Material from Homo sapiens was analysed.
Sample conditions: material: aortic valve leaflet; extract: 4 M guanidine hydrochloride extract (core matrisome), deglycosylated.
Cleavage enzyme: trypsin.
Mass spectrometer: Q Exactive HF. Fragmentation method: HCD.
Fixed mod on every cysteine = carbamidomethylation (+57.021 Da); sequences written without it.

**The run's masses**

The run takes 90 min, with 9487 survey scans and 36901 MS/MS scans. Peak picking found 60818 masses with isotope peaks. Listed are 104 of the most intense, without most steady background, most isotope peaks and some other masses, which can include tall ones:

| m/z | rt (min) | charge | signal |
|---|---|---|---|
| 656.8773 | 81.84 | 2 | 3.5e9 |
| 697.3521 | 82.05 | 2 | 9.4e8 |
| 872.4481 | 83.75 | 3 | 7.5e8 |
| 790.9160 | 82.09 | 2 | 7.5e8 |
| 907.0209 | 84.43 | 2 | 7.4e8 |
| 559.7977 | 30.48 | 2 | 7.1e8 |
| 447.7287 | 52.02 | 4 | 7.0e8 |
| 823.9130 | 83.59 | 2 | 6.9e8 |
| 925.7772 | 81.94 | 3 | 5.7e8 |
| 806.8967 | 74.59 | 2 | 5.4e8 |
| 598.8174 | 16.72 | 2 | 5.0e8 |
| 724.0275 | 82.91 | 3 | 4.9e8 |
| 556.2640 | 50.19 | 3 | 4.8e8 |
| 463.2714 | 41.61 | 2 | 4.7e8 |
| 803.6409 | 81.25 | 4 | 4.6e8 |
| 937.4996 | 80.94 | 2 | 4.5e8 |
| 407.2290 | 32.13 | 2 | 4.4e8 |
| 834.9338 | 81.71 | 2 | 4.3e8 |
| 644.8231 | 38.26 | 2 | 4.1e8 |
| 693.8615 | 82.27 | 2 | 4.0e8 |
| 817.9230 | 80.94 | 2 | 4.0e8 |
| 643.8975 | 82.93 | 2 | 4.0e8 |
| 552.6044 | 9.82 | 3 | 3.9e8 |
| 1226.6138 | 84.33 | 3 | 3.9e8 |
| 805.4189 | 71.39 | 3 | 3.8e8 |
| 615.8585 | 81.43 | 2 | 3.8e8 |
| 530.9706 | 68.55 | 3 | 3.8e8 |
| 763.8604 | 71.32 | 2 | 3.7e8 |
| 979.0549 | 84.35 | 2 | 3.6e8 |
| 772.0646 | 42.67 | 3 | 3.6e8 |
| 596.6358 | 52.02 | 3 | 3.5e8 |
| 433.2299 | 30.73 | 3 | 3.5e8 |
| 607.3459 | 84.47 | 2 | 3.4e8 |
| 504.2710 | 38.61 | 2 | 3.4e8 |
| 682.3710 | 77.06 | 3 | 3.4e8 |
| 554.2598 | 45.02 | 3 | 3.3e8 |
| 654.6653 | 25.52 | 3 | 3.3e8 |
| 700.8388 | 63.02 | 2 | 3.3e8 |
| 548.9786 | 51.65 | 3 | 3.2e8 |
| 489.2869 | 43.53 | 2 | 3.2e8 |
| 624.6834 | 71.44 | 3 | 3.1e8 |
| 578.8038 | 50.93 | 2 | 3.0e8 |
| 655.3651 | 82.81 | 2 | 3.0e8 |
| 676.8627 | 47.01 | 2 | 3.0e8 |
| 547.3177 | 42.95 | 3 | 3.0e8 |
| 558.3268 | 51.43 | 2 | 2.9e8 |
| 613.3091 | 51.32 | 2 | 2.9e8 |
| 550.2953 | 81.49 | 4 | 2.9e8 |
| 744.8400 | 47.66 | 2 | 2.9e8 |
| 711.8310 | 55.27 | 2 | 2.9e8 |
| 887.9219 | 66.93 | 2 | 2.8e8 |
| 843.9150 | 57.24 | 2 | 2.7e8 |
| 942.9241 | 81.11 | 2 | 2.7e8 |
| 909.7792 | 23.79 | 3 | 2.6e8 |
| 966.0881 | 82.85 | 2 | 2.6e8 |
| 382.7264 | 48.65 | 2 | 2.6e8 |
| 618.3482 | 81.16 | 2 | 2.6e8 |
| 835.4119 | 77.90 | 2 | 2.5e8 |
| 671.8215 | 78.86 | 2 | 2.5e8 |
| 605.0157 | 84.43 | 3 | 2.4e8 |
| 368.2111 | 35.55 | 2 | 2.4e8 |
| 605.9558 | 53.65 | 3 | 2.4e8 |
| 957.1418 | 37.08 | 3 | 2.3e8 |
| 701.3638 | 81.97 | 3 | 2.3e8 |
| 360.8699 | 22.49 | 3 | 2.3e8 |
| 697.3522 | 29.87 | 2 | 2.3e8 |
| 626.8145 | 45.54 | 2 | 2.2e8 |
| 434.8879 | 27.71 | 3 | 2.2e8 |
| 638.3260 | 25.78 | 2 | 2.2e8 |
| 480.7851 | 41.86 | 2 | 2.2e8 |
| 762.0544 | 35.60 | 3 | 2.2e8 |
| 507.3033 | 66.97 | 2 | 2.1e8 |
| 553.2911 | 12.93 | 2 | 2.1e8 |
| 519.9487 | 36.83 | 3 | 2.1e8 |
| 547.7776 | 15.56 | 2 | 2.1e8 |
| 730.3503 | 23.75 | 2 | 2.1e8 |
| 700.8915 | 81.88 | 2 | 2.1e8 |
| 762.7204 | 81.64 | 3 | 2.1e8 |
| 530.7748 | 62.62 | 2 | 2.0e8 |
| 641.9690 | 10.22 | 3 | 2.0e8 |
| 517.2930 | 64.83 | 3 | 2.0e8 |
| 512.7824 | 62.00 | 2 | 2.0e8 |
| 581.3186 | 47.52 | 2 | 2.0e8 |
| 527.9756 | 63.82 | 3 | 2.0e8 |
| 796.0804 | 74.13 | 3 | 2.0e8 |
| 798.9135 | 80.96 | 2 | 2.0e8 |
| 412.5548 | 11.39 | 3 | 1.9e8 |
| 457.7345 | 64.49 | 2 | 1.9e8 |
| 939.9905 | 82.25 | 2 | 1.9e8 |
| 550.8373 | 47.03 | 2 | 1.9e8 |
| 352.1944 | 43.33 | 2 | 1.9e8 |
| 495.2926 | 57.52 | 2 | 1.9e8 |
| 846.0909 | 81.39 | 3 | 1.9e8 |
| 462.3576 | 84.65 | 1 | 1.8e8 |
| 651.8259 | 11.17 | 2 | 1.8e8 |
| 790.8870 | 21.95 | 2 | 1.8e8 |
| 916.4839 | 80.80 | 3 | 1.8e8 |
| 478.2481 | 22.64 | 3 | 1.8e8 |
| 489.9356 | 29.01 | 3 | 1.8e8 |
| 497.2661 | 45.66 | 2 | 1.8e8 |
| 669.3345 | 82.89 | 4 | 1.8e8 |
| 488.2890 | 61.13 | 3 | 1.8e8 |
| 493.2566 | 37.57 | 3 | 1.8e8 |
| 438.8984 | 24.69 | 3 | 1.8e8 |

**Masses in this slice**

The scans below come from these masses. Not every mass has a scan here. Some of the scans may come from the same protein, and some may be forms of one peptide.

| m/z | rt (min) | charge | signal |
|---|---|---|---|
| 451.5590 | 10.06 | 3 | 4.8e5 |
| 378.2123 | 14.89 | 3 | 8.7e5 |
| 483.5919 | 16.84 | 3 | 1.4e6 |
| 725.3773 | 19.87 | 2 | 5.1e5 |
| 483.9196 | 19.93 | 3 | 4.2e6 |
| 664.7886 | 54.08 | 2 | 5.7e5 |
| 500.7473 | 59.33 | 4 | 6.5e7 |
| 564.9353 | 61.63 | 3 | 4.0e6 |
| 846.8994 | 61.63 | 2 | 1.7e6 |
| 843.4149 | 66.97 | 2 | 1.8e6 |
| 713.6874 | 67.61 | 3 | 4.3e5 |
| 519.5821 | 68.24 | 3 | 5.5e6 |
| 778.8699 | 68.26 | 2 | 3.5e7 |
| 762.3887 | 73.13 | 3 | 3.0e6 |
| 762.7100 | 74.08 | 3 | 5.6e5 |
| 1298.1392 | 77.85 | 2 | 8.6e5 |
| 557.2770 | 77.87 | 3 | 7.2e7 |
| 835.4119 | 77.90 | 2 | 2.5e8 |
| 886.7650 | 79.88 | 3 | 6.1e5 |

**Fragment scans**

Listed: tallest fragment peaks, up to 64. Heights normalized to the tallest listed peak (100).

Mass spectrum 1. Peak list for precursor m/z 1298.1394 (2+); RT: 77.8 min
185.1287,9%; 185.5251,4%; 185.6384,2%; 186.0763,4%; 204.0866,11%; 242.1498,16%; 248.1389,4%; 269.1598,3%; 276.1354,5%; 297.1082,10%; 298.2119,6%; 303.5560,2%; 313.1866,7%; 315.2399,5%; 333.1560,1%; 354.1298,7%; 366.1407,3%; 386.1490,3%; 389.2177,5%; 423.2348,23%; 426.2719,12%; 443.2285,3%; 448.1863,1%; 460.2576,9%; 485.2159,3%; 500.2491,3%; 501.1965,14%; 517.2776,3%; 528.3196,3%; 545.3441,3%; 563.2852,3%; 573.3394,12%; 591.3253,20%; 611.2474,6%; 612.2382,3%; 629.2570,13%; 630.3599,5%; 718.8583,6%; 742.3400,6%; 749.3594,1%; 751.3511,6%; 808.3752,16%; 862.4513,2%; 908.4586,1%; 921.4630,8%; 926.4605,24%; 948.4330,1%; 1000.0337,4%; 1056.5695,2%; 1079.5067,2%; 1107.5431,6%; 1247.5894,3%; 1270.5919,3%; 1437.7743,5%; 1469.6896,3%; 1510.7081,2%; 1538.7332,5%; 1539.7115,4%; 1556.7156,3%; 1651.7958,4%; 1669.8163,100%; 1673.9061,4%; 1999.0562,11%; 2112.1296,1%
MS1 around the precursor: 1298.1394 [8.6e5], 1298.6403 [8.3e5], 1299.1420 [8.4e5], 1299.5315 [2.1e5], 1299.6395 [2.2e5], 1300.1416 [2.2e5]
Sequence: TVDPPYPRSIAQYWLGCPAPGHL
Probability correct: 0.90
Other candidates: none close
Peak assignments:
| m/z | ion |
|---|---|
| 185.13 | internal-IA |
| 269.16 | y2 |
| 313.19 | internal-IAQ |
| 386.15 | internal-GCPA |
| 423.23 | y4 |
| 591.33 | y6 |
| 751.35 | y7 |
| 808.38 | y8 |
| 908.46 | b8-H2O |
| 921.46 | y9 |
| 926.46 | b8 |
| 1107.54 | y10 |
| 1270.59 | y11 |
| 1469.69 | y13 |
| 1651.80 | y15-H2O |
| 1669.82 | y15 |

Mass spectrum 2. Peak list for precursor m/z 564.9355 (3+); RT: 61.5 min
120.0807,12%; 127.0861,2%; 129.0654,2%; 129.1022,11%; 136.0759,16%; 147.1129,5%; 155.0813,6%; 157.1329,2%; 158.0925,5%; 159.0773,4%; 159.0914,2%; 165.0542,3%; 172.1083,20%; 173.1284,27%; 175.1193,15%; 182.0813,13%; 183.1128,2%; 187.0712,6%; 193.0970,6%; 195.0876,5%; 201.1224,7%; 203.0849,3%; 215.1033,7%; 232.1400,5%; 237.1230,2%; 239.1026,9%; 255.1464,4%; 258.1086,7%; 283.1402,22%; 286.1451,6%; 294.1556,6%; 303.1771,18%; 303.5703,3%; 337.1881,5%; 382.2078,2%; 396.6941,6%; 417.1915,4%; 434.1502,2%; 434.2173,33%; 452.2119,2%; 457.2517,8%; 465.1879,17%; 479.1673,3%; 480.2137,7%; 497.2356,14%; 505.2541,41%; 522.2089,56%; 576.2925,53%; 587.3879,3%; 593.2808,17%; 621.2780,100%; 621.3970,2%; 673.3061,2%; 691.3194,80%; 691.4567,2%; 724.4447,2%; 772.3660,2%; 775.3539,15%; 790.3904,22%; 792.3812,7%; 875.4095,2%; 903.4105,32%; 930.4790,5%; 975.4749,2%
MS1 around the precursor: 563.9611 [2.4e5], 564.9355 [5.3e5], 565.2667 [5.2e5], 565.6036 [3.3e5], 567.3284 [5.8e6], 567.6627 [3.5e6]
Sequence: (+26.02)-DWHGVPGQVDAAMAGR
Probability correct: 0.90
Other candidates: none close
Peak assignments:
| m/z | ion |
|---|---|
| 127.09 | internal-PG-CO |
| 129.07 | internal-AG |
| 155.08 | internal-PG |
| 158.09 | y1-NH3 |
| 159.08 | internal-DA-CO |
| 159.09 | W immonium |
| 175.12 | y1 |
| 187.07 | internal-DA |
| 195.09 | internal-HG |
| 203.08 | internal-AM |
| 215.10 | internal-VD |
| 232.14 | y2 |
| 258.11 | internal-DAA |
| 283.14 | internal-PGQ |
| 294.16 | internal-HGV |
| 303.18 | y3 |
| 382.21 | internal-VPGQ |
| 417.19 | y4-NH3 |
| 434.22 | y4 |
| 452.21 | b8++ |
| 465.19 | b3 |
| 497.24 | internal-PGQVD |
| 505.25 | y5 |
| 522.21 | b4 |
| 576.29 | y6 |
| 593.28 | a5 |
| 621.28 | b5 |
| 673.31 | y7-H2O |
| 691.32 | y7 |
| 775.35 | b7 |
| 790.39 | y8 |
| 903.41 | b8 |
| 975.47 | y10 |

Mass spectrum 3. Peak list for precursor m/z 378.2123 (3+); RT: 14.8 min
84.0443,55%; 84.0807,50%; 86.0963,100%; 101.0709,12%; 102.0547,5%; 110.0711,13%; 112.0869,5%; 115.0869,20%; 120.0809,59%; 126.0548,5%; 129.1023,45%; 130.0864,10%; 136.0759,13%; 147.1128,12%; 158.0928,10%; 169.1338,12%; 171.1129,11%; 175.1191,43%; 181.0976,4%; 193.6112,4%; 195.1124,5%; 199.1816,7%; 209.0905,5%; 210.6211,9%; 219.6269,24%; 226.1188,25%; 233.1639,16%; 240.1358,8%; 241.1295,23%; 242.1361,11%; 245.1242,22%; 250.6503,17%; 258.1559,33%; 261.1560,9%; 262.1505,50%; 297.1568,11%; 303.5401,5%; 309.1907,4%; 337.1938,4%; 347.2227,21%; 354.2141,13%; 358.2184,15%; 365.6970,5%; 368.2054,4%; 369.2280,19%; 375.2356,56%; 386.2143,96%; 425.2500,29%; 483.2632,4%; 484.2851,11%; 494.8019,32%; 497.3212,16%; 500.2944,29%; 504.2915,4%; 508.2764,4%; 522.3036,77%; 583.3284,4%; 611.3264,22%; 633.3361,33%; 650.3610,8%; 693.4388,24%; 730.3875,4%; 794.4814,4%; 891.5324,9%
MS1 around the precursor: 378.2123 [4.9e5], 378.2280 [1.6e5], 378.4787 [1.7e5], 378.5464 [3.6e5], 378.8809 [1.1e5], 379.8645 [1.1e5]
Sequence: TRQPQFISR
Probability correct: 0.99
Other candidates: none close
Peak assignments:
| m/z | ion |
|---|---|
| 84.04 | Q-NH3 immonium |
| 86.10 | L/I immonium |
| 101.07 | Q immonium |
| 112.09 | R-NH3 immonium |
| 120.08 | F immonium |
| 158.09 | y1-NH3 |
| 175.12 | y1 |
| 193.61 | b3++ |
| 226.12 | internal-QP |
| 241.13 | b2-NH3 |
| 242.14 | b4++ |
| 245.12 | y2-NH3 |
| 258.16 | b2 |
| 262.15 | y2 |
| 358.22 | a3 |
| 365.70 | y6-NH3++ |
| 368.21 | b3-H2O |
| 375.24 | y3 |
| 386.21 | b3 |
| 483.26 | b4 |
| 504.29 | y4-H2O |
| 522.30 | y4 |
| 583.33 | a5 |
| 611.33 | b5 |
| 633.34 | y5-NH3 |
| 650.36 | y5 |
| 730.39 | y6-NH3 |

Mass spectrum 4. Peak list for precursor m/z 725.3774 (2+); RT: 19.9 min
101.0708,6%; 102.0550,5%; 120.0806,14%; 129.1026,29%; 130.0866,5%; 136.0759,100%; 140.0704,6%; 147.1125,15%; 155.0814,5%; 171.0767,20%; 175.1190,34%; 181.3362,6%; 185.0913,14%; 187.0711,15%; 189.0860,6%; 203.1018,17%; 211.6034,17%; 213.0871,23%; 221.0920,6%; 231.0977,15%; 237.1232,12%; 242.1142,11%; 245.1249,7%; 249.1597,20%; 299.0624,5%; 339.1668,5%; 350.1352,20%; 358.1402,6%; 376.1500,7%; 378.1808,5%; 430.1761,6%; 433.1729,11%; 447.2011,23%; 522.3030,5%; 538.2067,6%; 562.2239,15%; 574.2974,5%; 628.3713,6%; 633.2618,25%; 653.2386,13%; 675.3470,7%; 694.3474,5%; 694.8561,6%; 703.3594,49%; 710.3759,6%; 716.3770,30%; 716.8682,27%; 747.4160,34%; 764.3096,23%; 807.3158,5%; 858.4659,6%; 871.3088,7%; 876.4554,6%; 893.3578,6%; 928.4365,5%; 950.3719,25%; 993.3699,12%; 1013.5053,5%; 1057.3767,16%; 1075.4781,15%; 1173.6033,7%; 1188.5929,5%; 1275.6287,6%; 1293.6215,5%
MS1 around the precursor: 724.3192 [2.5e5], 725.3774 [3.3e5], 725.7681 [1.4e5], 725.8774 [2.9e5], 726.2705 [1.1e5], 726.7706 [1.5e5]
Against scan 3, the neutral mass is about 317.13 Da heavier. Shared peaks include scan 3's y1 and y4. Shifted by that mass: that scan's b5 to 928.44 (b9 here).
Sequence: TSAGTRQ(+0.98)PQFISR
Probability correct: 0.90
Other candidates: TSAGTRQPQ(+0.98)FISR 0.10
Too few site-determining ions to place the modification firmly.
Peak assignments for the leading candidate:
| m/z | ion |
|---|---|
| 101.07 | Q immonium |
| 120.08 | F immonium |
| 171.08 | b2-H2O |
| 175.12 | y1 |
| 189.09 | b2 |
| 242.11 | b3-H2O |
| 245.12 | y2-NH3 |
| 522.30 | y4 |
| 574.30 | b6 |
| 716.38 | precursor-H2O++ |
| 716.87 | precursor-NH3++ |
| 747.42 | y6 |
| 876.46 | y7 |
| 928.44 | b9 |
| 1173.60 | y10-NH3 |
| 1188.59 | b11 |
| 1275.63 | b12 |

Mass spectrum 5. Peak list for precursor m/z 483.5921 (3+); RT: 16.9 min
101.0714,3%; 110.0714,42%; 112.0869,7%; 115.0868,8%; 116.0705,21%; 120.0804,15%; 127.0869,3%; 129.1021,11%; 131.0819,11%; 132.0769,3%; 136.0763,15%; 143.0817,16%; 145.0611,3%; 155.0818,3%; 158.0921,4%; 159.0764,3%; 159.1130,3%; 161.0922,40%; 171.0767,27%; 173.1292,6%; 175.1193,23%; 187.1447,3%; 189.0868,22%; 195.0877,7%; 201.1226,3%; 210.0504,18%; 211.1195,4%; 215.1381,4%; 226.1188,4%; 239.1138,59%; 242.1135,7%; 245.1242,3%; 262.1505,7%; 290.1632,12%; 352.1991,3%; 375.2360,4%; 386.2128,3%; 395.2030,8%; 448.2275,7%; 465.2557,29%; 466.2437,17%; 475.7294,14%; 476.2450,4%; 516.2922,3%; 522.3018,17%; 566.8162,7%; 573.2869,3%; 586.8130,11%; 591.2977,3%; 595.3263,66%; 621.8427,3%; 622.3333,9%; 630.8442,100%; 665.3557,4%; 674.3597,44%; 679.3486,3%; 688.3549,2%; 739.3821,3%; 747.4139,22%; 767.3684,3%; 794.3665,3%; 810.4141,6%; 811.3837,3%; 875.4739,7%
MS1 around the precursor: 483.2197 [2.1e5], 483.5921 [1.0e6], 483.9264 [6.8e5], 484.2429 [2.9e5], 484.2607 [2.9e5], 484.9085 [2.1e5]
Compared with scan 4, this peptide measures about 0.99 Da lighter. The peaks in common include scan 4's b2, y1, y4 and y6. Shifted by that mass: that scan's y7 to 875.47.
Sequence: TSAGTRQPQFISR
Probability correct: 0.99
Other candidates: none close
Peak assignments:
| m/z | ion |
|---|---|
| 101.07 | Q immonium |
| 112.09 | R-NH3 immonium |
| 120.08 | F immonium |
| 131.08 | internal-SA-CO |
| 158.09 | y1-NH3 |
| 159.08 | internal-SA |
| 161.09 | a2 |
| 171.08 | b2-H2O |
| 173.13 | internal-IS-CO |
| 175.12 | y1 |
| 189.09 | b2 |
| 201.12 | internal-IS |
| 226.12 | internal-QP |
| 242.11 | b3-H2O |
| 245.12 | y2-NH3 |
| 262.15 | y2 |
| 375.24 | y3 |
| 386.21 | internal-TRQ |
| 516.29 | y8++ |
| 522.30 | y4 |
| 566.82 | y9++ |
| 586.81 | y10-NH3++ |
| 595.33 | y10++ |
| 621.84 | y11-H2O++ |
| 622.33 | y11-NH3++ |
| 630.84 | y11++ |
| 665.36 | y12-H2O++ |
| 674.36 | y12++ |
| 747.41 | y6 |
| 875.47 | y7 |

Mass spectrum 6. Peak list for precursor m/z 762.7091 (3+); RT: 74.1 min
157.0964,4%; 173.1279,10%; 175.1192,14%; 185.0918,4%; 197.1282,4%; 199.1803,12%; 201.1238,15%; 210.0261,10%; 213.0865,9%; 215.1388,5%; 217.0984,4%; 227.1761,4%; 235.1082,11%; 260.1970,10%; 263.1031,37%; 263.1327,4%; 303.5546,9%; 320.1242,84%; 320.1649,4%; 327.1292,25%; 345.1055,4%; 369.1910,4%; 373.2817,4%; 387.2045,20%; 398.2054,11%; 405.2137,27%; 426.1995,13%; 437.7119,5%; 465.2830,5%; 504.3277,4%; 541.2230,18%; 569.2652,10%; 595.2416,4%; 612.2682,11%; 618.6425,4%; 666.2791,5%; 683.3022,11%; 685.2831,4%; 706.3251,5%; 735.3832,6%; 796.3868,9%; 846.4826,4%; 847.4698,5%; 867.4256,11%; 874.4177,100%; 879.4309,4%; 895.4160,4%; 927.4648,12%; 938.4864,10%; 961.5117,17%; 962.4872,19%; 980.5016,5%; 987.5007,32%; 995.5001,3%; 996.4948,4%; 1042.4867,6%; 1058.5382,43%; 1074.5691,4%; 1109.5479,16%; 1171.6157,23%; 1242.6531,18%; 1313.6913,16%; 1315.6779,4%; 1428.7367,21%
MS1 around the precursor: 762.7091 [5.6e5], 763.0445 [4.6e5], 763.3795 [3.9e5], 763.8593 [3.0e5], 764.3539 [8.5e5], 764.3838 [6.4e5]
Sequence: FDGIPDNVDAALALPAHSYSGR
Probability correct: 0.99
Other candidates: none close
Peak assignments:
| m/z | ion |
|---|---|
| 175.12 | y1 |
| 185.09 | internal-PD-CO |
| 213.09 | internal-PD |
| 235.11 | a2 |
| 263.10 | b2 |
| 320.12 | b3 |
| 327.13 | internal-PDN |
| 426.20 | internal-PDNV |
| 437.71 | y8++ |
| 541.22 | internal-PDNVD |
| 569.27 | y5 |
| 706.33 | y6 |
| 874.42 | y8 |
| 927.46 | y18++ |
| 987.50 | y9 |
| 1058.54 | y10 |
| 1171.62 | y11 |
| 1242.65 | y12 |
| 1313.69 | y13 |
| 1428.74 | y14 |

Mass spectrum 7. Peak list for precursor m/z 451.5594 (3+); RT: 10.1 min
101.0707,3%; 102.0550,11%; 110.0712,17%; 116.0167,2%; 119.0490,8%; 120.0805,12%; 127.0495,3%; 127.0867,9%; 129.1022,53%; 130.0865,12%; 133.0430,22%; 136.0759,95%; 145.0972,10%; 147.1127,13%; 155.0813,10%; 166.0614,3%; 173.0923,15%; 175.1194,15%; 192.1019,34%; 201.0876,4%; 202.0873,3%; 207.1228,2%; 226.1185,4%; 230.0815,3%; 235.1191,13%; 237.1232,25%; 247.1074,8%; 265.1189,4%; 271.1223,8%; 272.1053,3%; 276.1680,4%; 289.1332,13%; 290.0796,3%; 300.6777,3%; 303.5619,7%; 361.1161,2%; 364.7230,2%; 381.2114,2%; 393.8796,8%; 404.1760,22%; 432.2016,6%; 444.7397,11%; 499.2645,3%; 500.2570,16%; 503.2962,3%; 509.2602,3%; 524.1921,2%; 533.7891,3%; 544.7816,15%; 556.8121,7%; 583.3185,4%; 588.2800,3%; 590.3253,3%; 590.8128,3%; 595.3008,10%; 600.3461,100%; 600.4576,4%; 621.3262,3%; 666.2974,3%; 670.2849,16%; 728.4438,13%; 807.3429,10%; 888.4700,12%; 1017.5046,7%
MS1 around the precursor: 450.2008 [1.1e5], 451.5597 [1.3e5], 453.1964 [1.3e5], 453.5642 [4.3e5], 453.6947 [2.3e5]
Sequence: YTAECKPQVTR
Probability correct: 0.99
Other candidates: none close
Peak assignments:
| m/z | ion |
|---|---|
| 101.07 | Q immonium |
| 102.06 | E immonium |
| 133.04 | C(cam) immonium |
| 136.08 | Y immonium |
| 145.10 | internal-TA-CO |
| 155.08 | internal-TA-H2O |
| 173.09 | internal-TA |
| 175.12 | y1 |
| 201.09 | internal-AE |
| 226.12 | internal-PQ |
| 237.12 | a2 |
| 247.11 | b2-H2O |
| 265.12 | b2 |
| 276.17 | y2 |
| 289.13 | internal-CK |
| 290.08 | internal-EC |
| 300.68 | y5++ |
| 361.12 | internal-AEC |
| 364.72 | y6++ |
| 444.74 | y7++ |
| 500.26 | y8-H2O++ |
| 503.30 | y4 |
| 509.26 | y8++ |
| 544.78 | y9++ |
| 583.32 | y5-NH3 |
| 595.30 | y10++ |
| 600.35 | y5 |
| 728.44 | y6 |
| 888.47 | y7 |
| 1017.50 | y8 |

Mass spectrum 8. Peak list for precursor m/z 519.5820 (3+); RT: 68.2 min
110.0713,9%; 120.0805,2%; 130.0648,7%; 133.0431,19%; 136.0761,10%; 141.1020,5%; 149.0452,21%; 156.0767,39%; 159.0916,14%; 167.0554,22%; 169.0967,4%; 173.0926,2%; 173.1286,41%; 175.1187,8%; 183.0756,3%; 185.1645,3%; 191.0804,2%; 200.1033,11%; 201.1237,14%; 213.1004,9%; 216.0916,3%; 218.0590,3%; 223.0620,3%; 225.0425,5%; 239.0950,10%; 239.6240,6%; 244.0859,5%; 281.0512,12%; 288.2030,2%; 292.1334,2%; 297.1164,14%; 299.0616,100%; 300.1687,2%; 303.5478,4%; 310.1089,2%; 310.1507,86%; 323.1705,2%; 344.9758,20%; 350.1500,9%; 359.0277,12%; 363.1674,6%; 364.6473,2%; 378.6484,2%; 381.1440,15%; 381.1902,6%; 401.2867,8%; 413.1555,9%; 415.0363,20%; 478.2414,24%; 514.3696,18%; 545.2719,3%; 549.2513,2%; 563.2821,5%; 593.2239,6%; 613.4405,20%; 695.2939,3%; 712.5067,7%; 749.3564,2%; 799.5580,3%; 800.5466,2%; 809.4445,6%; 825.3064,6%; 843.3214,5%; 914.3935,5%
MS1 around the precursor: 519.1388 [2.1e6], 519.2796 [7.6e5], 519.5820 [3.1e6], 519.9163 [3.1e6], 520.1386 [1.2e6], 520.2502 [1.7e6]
Sequence: SIAQYWLGCPAPGH
Probability correct: 0.99
Other candidates: none close
Peak assignments:
| m/z | ion |
|---|---|
| 110.07 | H immonium |
| 133.04 | C(cam) immonium |
| 136.08 | Y immonium |
| 156.08 | y1 |
| 159.09 | W immonium |
| 173.13 | a2 |
| 201.12 | b2 |
| 213.10 | y2 |
| 239.62 | y5++ |
| 310.15 | y3 |
| 323.17 | internal-PAPG |
| 363.17 | internal-AQY |
| 381.19 | y4 |
| 478.24 | y5 |
| 545.27 | b5-H2O |
| 563.28 | b5 |
| 695.29 | y7 |
| 749.36 | b6 |

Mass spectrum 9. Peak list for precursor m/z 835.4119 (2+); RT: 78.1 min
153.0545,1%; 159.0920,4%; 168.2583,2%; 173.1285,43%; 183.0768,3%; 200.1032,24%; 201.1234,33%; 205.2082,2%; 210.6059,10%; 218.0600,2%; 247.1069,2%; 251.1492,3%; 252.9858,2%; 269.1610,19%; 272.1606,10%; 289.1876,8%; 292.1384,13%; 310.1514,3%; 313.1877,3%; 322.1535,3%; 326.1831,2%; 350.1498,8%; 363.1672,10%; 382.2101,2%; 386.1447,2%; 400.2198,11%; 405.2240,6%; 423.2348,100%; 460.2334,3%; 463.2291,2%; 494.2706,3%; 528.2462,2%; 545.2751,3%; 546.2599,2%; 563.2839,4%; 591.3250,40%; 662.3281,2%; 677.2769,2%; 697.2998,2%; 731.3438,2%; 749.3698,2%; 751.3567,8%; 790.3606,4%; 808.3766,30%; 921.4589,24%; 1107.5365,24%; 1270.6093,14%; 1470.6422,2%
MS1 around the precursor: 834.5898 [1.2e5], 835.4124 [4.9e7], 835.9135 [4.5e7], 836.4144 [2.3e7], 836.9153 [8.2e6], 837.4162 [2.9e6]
Against scan 8, this peptide measures about 113.09 Da heavier. Recurring here: scan 8's b2 and b5. Shifted by that mass: scan 8's y1 to 269.16 (y2 here), y2 to 326.18 (y3 here), y3 to 423.23 (y4 here), y4 to 494.27 (y5 here), y5 to 591.33 (y6 here).
Sequence: SIAQYWLGCPAPGHL
Probability correct: 0.99
Other candidates: none close
Peak assignments:
| m/z | ion |
|---|---|
| 159.09 | W immonium |
| 173.13 | a2 |
| 200.10 | internal-AQ |
| 201.12 | b2 |
| 218.06 | internal-GC |
| 251.15 | y2-H2O |
| 269.16 | y2 |
| 272.16 | b3 |
| 292.14 | internal-PGH |
| 313.19 | internal-IAQ |
| 322.15 | internal-YW-CO |
| 326.18 | y3 |
| 350.15 | internal-YW |
| 363.17 | internal-AQY |
| 382.21 | b4-H2O |
| 400.22 | b4 |
| 405.22 | y4-H2O |
| 423.23 | y4 |
| 460.23 | internal-PAPGH |
| 494.27 | y5 |
| 545.28 | b5-H2O |
| 546.26 | b5-NH3 |
| 563.28 | b5 |
| 591.33 | y6 |
| 751.36 | y7 |
| 808.38 | y8 |
| 921.46 | y9 |
| 1107.54 | y10 |
| 1270.61 | y11 |

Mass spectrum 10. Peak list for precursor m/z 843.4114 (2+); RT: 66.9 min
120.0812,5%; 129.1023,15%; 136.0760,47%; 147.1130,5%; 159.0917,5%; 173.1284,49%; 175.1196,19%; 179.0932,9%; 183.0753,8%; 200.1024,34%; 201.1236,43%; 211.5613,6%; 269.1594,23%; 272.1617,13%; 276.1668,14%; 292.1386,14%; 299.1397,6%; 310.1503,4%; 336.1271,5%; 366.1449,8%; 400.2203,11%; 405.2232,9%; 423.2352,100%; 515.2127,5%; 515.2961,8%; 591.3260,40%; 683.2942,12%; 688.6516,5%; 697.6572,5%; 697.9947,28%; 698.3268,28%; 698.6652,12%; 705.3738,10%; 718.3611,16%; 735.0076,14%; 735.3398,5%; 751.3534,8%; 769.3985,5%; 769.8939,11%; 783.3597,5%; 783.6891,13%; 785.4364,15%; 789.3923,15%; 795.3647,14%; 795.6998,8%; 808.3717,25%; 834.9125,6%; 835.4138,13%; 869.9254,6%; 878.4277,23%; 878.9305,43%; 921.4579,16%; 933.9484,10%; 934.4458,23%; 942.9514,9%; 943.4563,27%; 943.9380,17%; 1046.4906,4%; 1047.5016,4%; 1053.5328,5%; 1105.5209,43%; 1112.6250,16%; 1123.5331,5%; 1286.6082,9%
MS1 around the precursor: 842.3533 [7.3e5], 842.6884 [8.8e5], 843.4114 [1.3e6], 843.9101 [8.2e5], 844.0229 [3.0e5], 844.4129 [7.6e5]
Compared with scan 9, this peptide measures about 16.00 Da heavier. Shared peaks include that scan's b3, b4, y2, y4, y6, y7, y8 and y9. Moved by the same mass: scan 9's y10 to 1123.53, y11 to 1286.61.
Sequence: SIAQYW(+15.99)LGCPAPGHL
Probability correct: 0.90
Other candidates: none close
Peak assignments:
| m/z | ion |
|---|---|
| 136.08 | Y immonium |
| 159.09 | W immonium |
| 173.13 | a2 |
| 200.10 | internal-AQ |
| 201.12 | b2 |
| 269.16 | y2 |
| 272.16 | b3 |
| 292.14 | internal-PGH |
| 366.14 | internal-YW(+15.99) |
| 400.22 | b4 |
| 405.22 | y4-H2O |
| 423.24 | y4 |
| 591.33 | y6 |
| 751.35 | y7 |
| 808.37 | y8 |
| 878.43 | b7 |
| 921.46 | y9 |
| 1123.53 | y10 |
| 1286.61 | y11 |

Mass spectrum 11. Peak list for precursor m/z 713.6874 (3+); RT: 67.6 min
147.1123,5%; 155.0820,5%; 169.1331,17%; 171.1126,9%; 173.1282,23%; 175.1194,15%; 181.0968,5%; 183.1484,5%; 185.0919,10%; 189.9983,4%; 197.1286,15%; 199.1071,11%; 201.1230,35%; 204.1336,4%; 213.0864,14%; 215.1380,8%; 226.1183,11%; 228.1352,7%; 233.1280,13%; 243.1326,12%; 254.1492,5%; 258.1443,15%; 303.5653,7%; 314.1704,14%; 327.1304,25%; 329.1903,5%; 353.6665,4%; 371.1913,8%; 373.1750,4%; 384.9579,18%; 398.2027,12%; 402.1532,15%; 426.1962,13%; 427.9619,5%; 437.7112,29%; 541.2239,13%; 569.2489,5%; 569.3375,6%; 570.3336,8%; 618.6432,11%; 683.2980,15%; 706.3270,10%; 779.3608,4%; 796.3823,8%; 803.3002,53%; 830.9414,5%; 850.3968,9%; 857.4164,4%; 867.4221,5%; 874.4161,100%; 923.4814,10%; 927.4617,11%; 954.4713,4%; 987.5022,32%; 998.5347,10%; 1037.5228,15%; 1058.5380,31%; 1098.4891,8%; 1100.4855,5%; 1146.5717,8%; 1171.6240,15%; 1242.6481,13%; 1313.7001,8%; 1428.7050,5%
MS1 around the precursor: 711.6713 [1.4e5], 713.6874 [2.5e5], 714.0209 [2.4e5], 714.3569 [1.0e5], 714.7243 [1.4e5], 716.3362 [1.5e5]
Compared with scan 6, this peptide measures about 147.07 Da lighter. Recurring here: that scan's y8, y8++, y9, y10, y11, y12, y13 and y18++.
Sequence: DGIPDNVDAALALPAHSYSGR
Probability correct: 0.99
Other candidates: none close
Peak assignments:
| m/z | ion |
|---|---|
| 175.12 | y1 |
| 258.14 | a3 |
| 327.13 | internal-PDN |
| 353.67 | y6++ |
| 371.19 | internal-DAAL |
| 426.20 | internal-PDNV |
| 437.71 | y8++ |
| 541.22 | internal-PDNVD |
| 618.64 | y18+++ |
| 706.33 | y6 |
| 874.42 | y8 |
| 927.46 | y18++ |
| 954.47 | b19++ |
| 987.50 | y9 |
| 1058.54 | y10 |
| 1171.62 | y11 |
| 1242.65 | y12 |
| 1313.70 | y13 |

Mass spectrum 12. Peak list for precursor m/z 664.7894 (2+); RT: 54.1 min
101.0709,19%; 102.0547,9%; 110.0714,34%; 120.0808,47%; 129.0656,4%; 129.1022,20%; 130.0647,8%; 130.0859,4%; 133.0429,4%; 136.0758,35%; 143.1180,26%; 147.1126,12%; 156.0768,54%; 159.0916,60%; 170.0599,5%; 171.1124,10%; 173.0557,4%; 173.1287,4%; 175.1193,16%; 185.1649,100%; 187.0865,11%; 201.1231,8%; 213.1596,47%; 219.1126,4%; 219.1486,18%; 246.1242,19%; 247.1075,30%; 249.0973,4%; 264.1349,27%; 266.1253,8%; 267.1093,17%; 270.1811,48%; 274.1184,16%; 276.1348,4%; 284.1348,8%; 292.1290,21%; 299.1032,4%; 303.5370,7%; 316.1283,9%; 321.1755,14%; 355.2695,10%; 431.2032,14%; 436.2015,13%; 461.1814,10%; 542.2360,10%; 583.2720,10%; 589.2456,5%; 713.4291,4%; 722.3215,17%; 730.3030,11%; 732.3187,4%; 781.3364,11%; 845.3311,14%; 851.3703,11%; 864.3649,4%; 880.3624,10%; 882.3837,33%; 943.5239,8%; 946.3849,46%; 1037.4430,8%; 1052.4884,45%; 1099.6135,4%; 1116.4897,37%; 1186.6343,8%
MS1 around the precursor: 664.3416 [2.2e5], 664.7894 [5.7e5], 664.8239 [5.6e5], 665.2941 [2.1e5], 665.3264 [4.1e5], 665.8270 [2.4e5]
Sequence: QYWEYQFQH
Probability correct: 0.99
Other candidates: none close
Peak assignments:
| m/z | ion |
|---|---|
| 101.07 | a1 |
| 102.05 | E immonium |
| 110.07 | H immonium |
| 120.08 | F immonium |
| 136.08 | Y immonium |
| 156.08 | y1 |
| 159.09 | W immonium |
| 264.13 | a2 |
| 266.13 | y2-H2O |
| 267.11 | y2-NH3 |
| 274.12 | b2-H2O |
| 284.13 | y2 |
| 292.13 | b2 |
| 431.20 | y3 |
| 461.18 | b3-NH3 |
| 542.24 | y4-NH3 |
| 589.25 | b4-H2O |
| 722.32 | y5 |
| 851.37 | y6 |
| 880.36 | b6-H2O |
| 1037.44 | y7 |

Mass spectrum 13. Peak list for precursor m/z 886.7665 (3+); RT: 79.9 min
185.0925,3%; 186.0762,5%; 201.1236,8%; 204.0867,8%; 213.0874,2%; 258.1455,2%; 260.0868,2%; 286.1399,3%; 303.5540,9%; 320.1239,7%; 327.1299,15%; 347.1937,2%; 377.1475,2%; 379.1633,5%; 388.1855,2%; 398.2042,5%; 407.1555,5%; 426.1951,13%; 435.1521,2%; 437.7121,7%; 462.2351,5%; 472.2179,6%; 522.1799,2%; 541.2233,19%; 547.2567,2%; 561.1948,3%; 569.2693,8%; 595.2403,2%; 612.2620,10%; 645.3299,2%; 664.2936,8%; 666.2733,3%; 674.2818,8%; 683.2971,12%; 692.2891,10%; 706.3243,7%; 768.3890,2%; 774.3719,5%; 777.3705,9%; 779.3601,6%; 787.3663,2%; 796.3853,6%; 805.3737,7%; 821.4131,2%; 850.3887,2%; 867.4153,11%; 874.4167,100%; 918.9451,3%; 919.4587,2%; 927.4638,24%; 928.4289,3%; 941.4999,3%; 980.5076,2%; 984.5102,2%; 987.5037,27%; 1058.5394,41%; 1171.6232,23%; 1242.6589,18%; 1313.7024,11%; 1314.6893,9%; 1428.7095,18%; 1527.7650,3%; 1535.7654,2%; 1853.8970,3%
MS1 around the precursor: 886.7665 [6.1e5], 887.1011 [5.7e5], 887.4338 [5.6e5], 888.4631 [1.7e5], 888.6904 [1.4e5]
Compared with scan 6, the neutral mass is about 372.17 Da heavier. The peaks in common include scan 6's y8++, y9, y10, y11, y12, y13, y14 and y18++. Shifted by that mass: that scan's b3 to 692.29 (b7 here).
Sequence: ISDGFDGIPDNVDAALALPAHSYSGR
Probability correct: 0.99
Other candidates: none close
Peak assignments:
| m/z | ion |
|---|---|
| 185.09 | internal-PD-CO |
| 201.12 | b2 |
| 213.09 | internal-PD |
| 260.09 | internal-SDG |
| 286.14 | internal-DGI |
| 320.12 | internal-DGF |
| 327.13 | internal-PDN |
| 377.15 | internal-GFDG |
| 407.16 | internal-SDGF |
| 435.15 | internal-DGFD |
| 437.71 | y8++ |
| 541.22 | internal-PDNVD |
| 569.27 | y5 |
| 612.26 | internal-PDNVDA |
| 664.29 | a7 |
| 674.28 | b7-H2O |
| 692.29 | b7 |
| 706.32 | y6 |
| 777.37 | y7 |
| 787.37 | b8-H2O |
| 805.37 | b8 |
| 821.41 | y16++ |
| 874.42 | y8 |
| 918.95 | y18-NH3++ |
| 927.46 | y18++ |
| 987.50 | y9 |
| 1058.54 | y10 |
| 1171.62 | y11 |
| 1242.66 | y12 |
| 1313.70 | y13 |
| 1428.71 | y14 |
| 1853.90 | y18 |

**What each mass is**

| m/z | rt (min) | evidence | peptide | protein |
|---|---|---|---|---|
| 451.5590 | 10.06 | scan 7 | YTAECKPQVTR | VTN |
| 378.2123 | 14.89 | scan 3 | TRQPQFISR | VTN |
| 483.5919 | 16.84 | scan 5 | TSAGTRQPQFISR | VTN |
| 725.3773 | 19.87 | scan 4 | TSAGTRQ(+0.98)PQFISR (site uncertain) | VTN |
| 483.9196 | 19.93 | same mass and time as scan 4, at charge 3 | TSAGTRQ(+0.98)PQFISR (site uncertain) | VTN |
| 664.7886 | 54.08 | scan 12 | QYWEYQFQH | VTN |
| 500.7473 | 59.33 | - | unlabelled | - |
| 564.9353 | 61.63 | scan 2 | (+26.02)-DWHGVPGQVDAAMAGR | VTN |
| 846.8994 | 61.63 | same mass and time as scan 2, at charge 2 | (+26.02)-DWHGVPGQVDAAMAGR | VTN |
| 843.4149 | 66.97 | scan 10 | SIAQYW(+15.99)LGCPAPGHL | VTN |
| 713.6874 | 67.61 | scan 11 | DGIPDNVDAALALPAHSYSGR | VTN |
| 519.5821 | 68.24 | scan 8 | SIAQYWLGCPAPGH | VTN |
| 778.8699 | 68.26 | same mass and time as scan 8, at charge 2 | SIAQYWLGCPAPGH | VTN |
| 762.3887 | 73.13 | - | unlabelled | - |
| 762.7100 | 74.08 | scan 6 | FDGIPDNVDAALALPAHSYSGR | VTN |
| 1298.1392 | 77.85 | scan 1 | TVDPPYPRSIAQYWLGCPAPGHL | VTN |
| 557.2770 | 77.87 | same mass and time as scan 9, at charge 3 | SIAQYWLGCPAPGHL | VTN |
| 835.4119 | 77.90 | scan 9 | SIAQYWLGCPAPGHL | VTN |
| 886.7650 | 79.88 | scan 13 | ISDGFDGIPDNVDAALALPAHSYSGR | VTN |

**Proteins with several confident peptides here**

- Scans 1, 2, 3, 4, 5, 6, 7, 8, 9, 10, 11, 12 and 13: 11 peptides of Vitronectin (VTN, P04004). These scans cover residues 54-64, 243-268, 278-286, 325-353 and 456-478 of its 478 residues.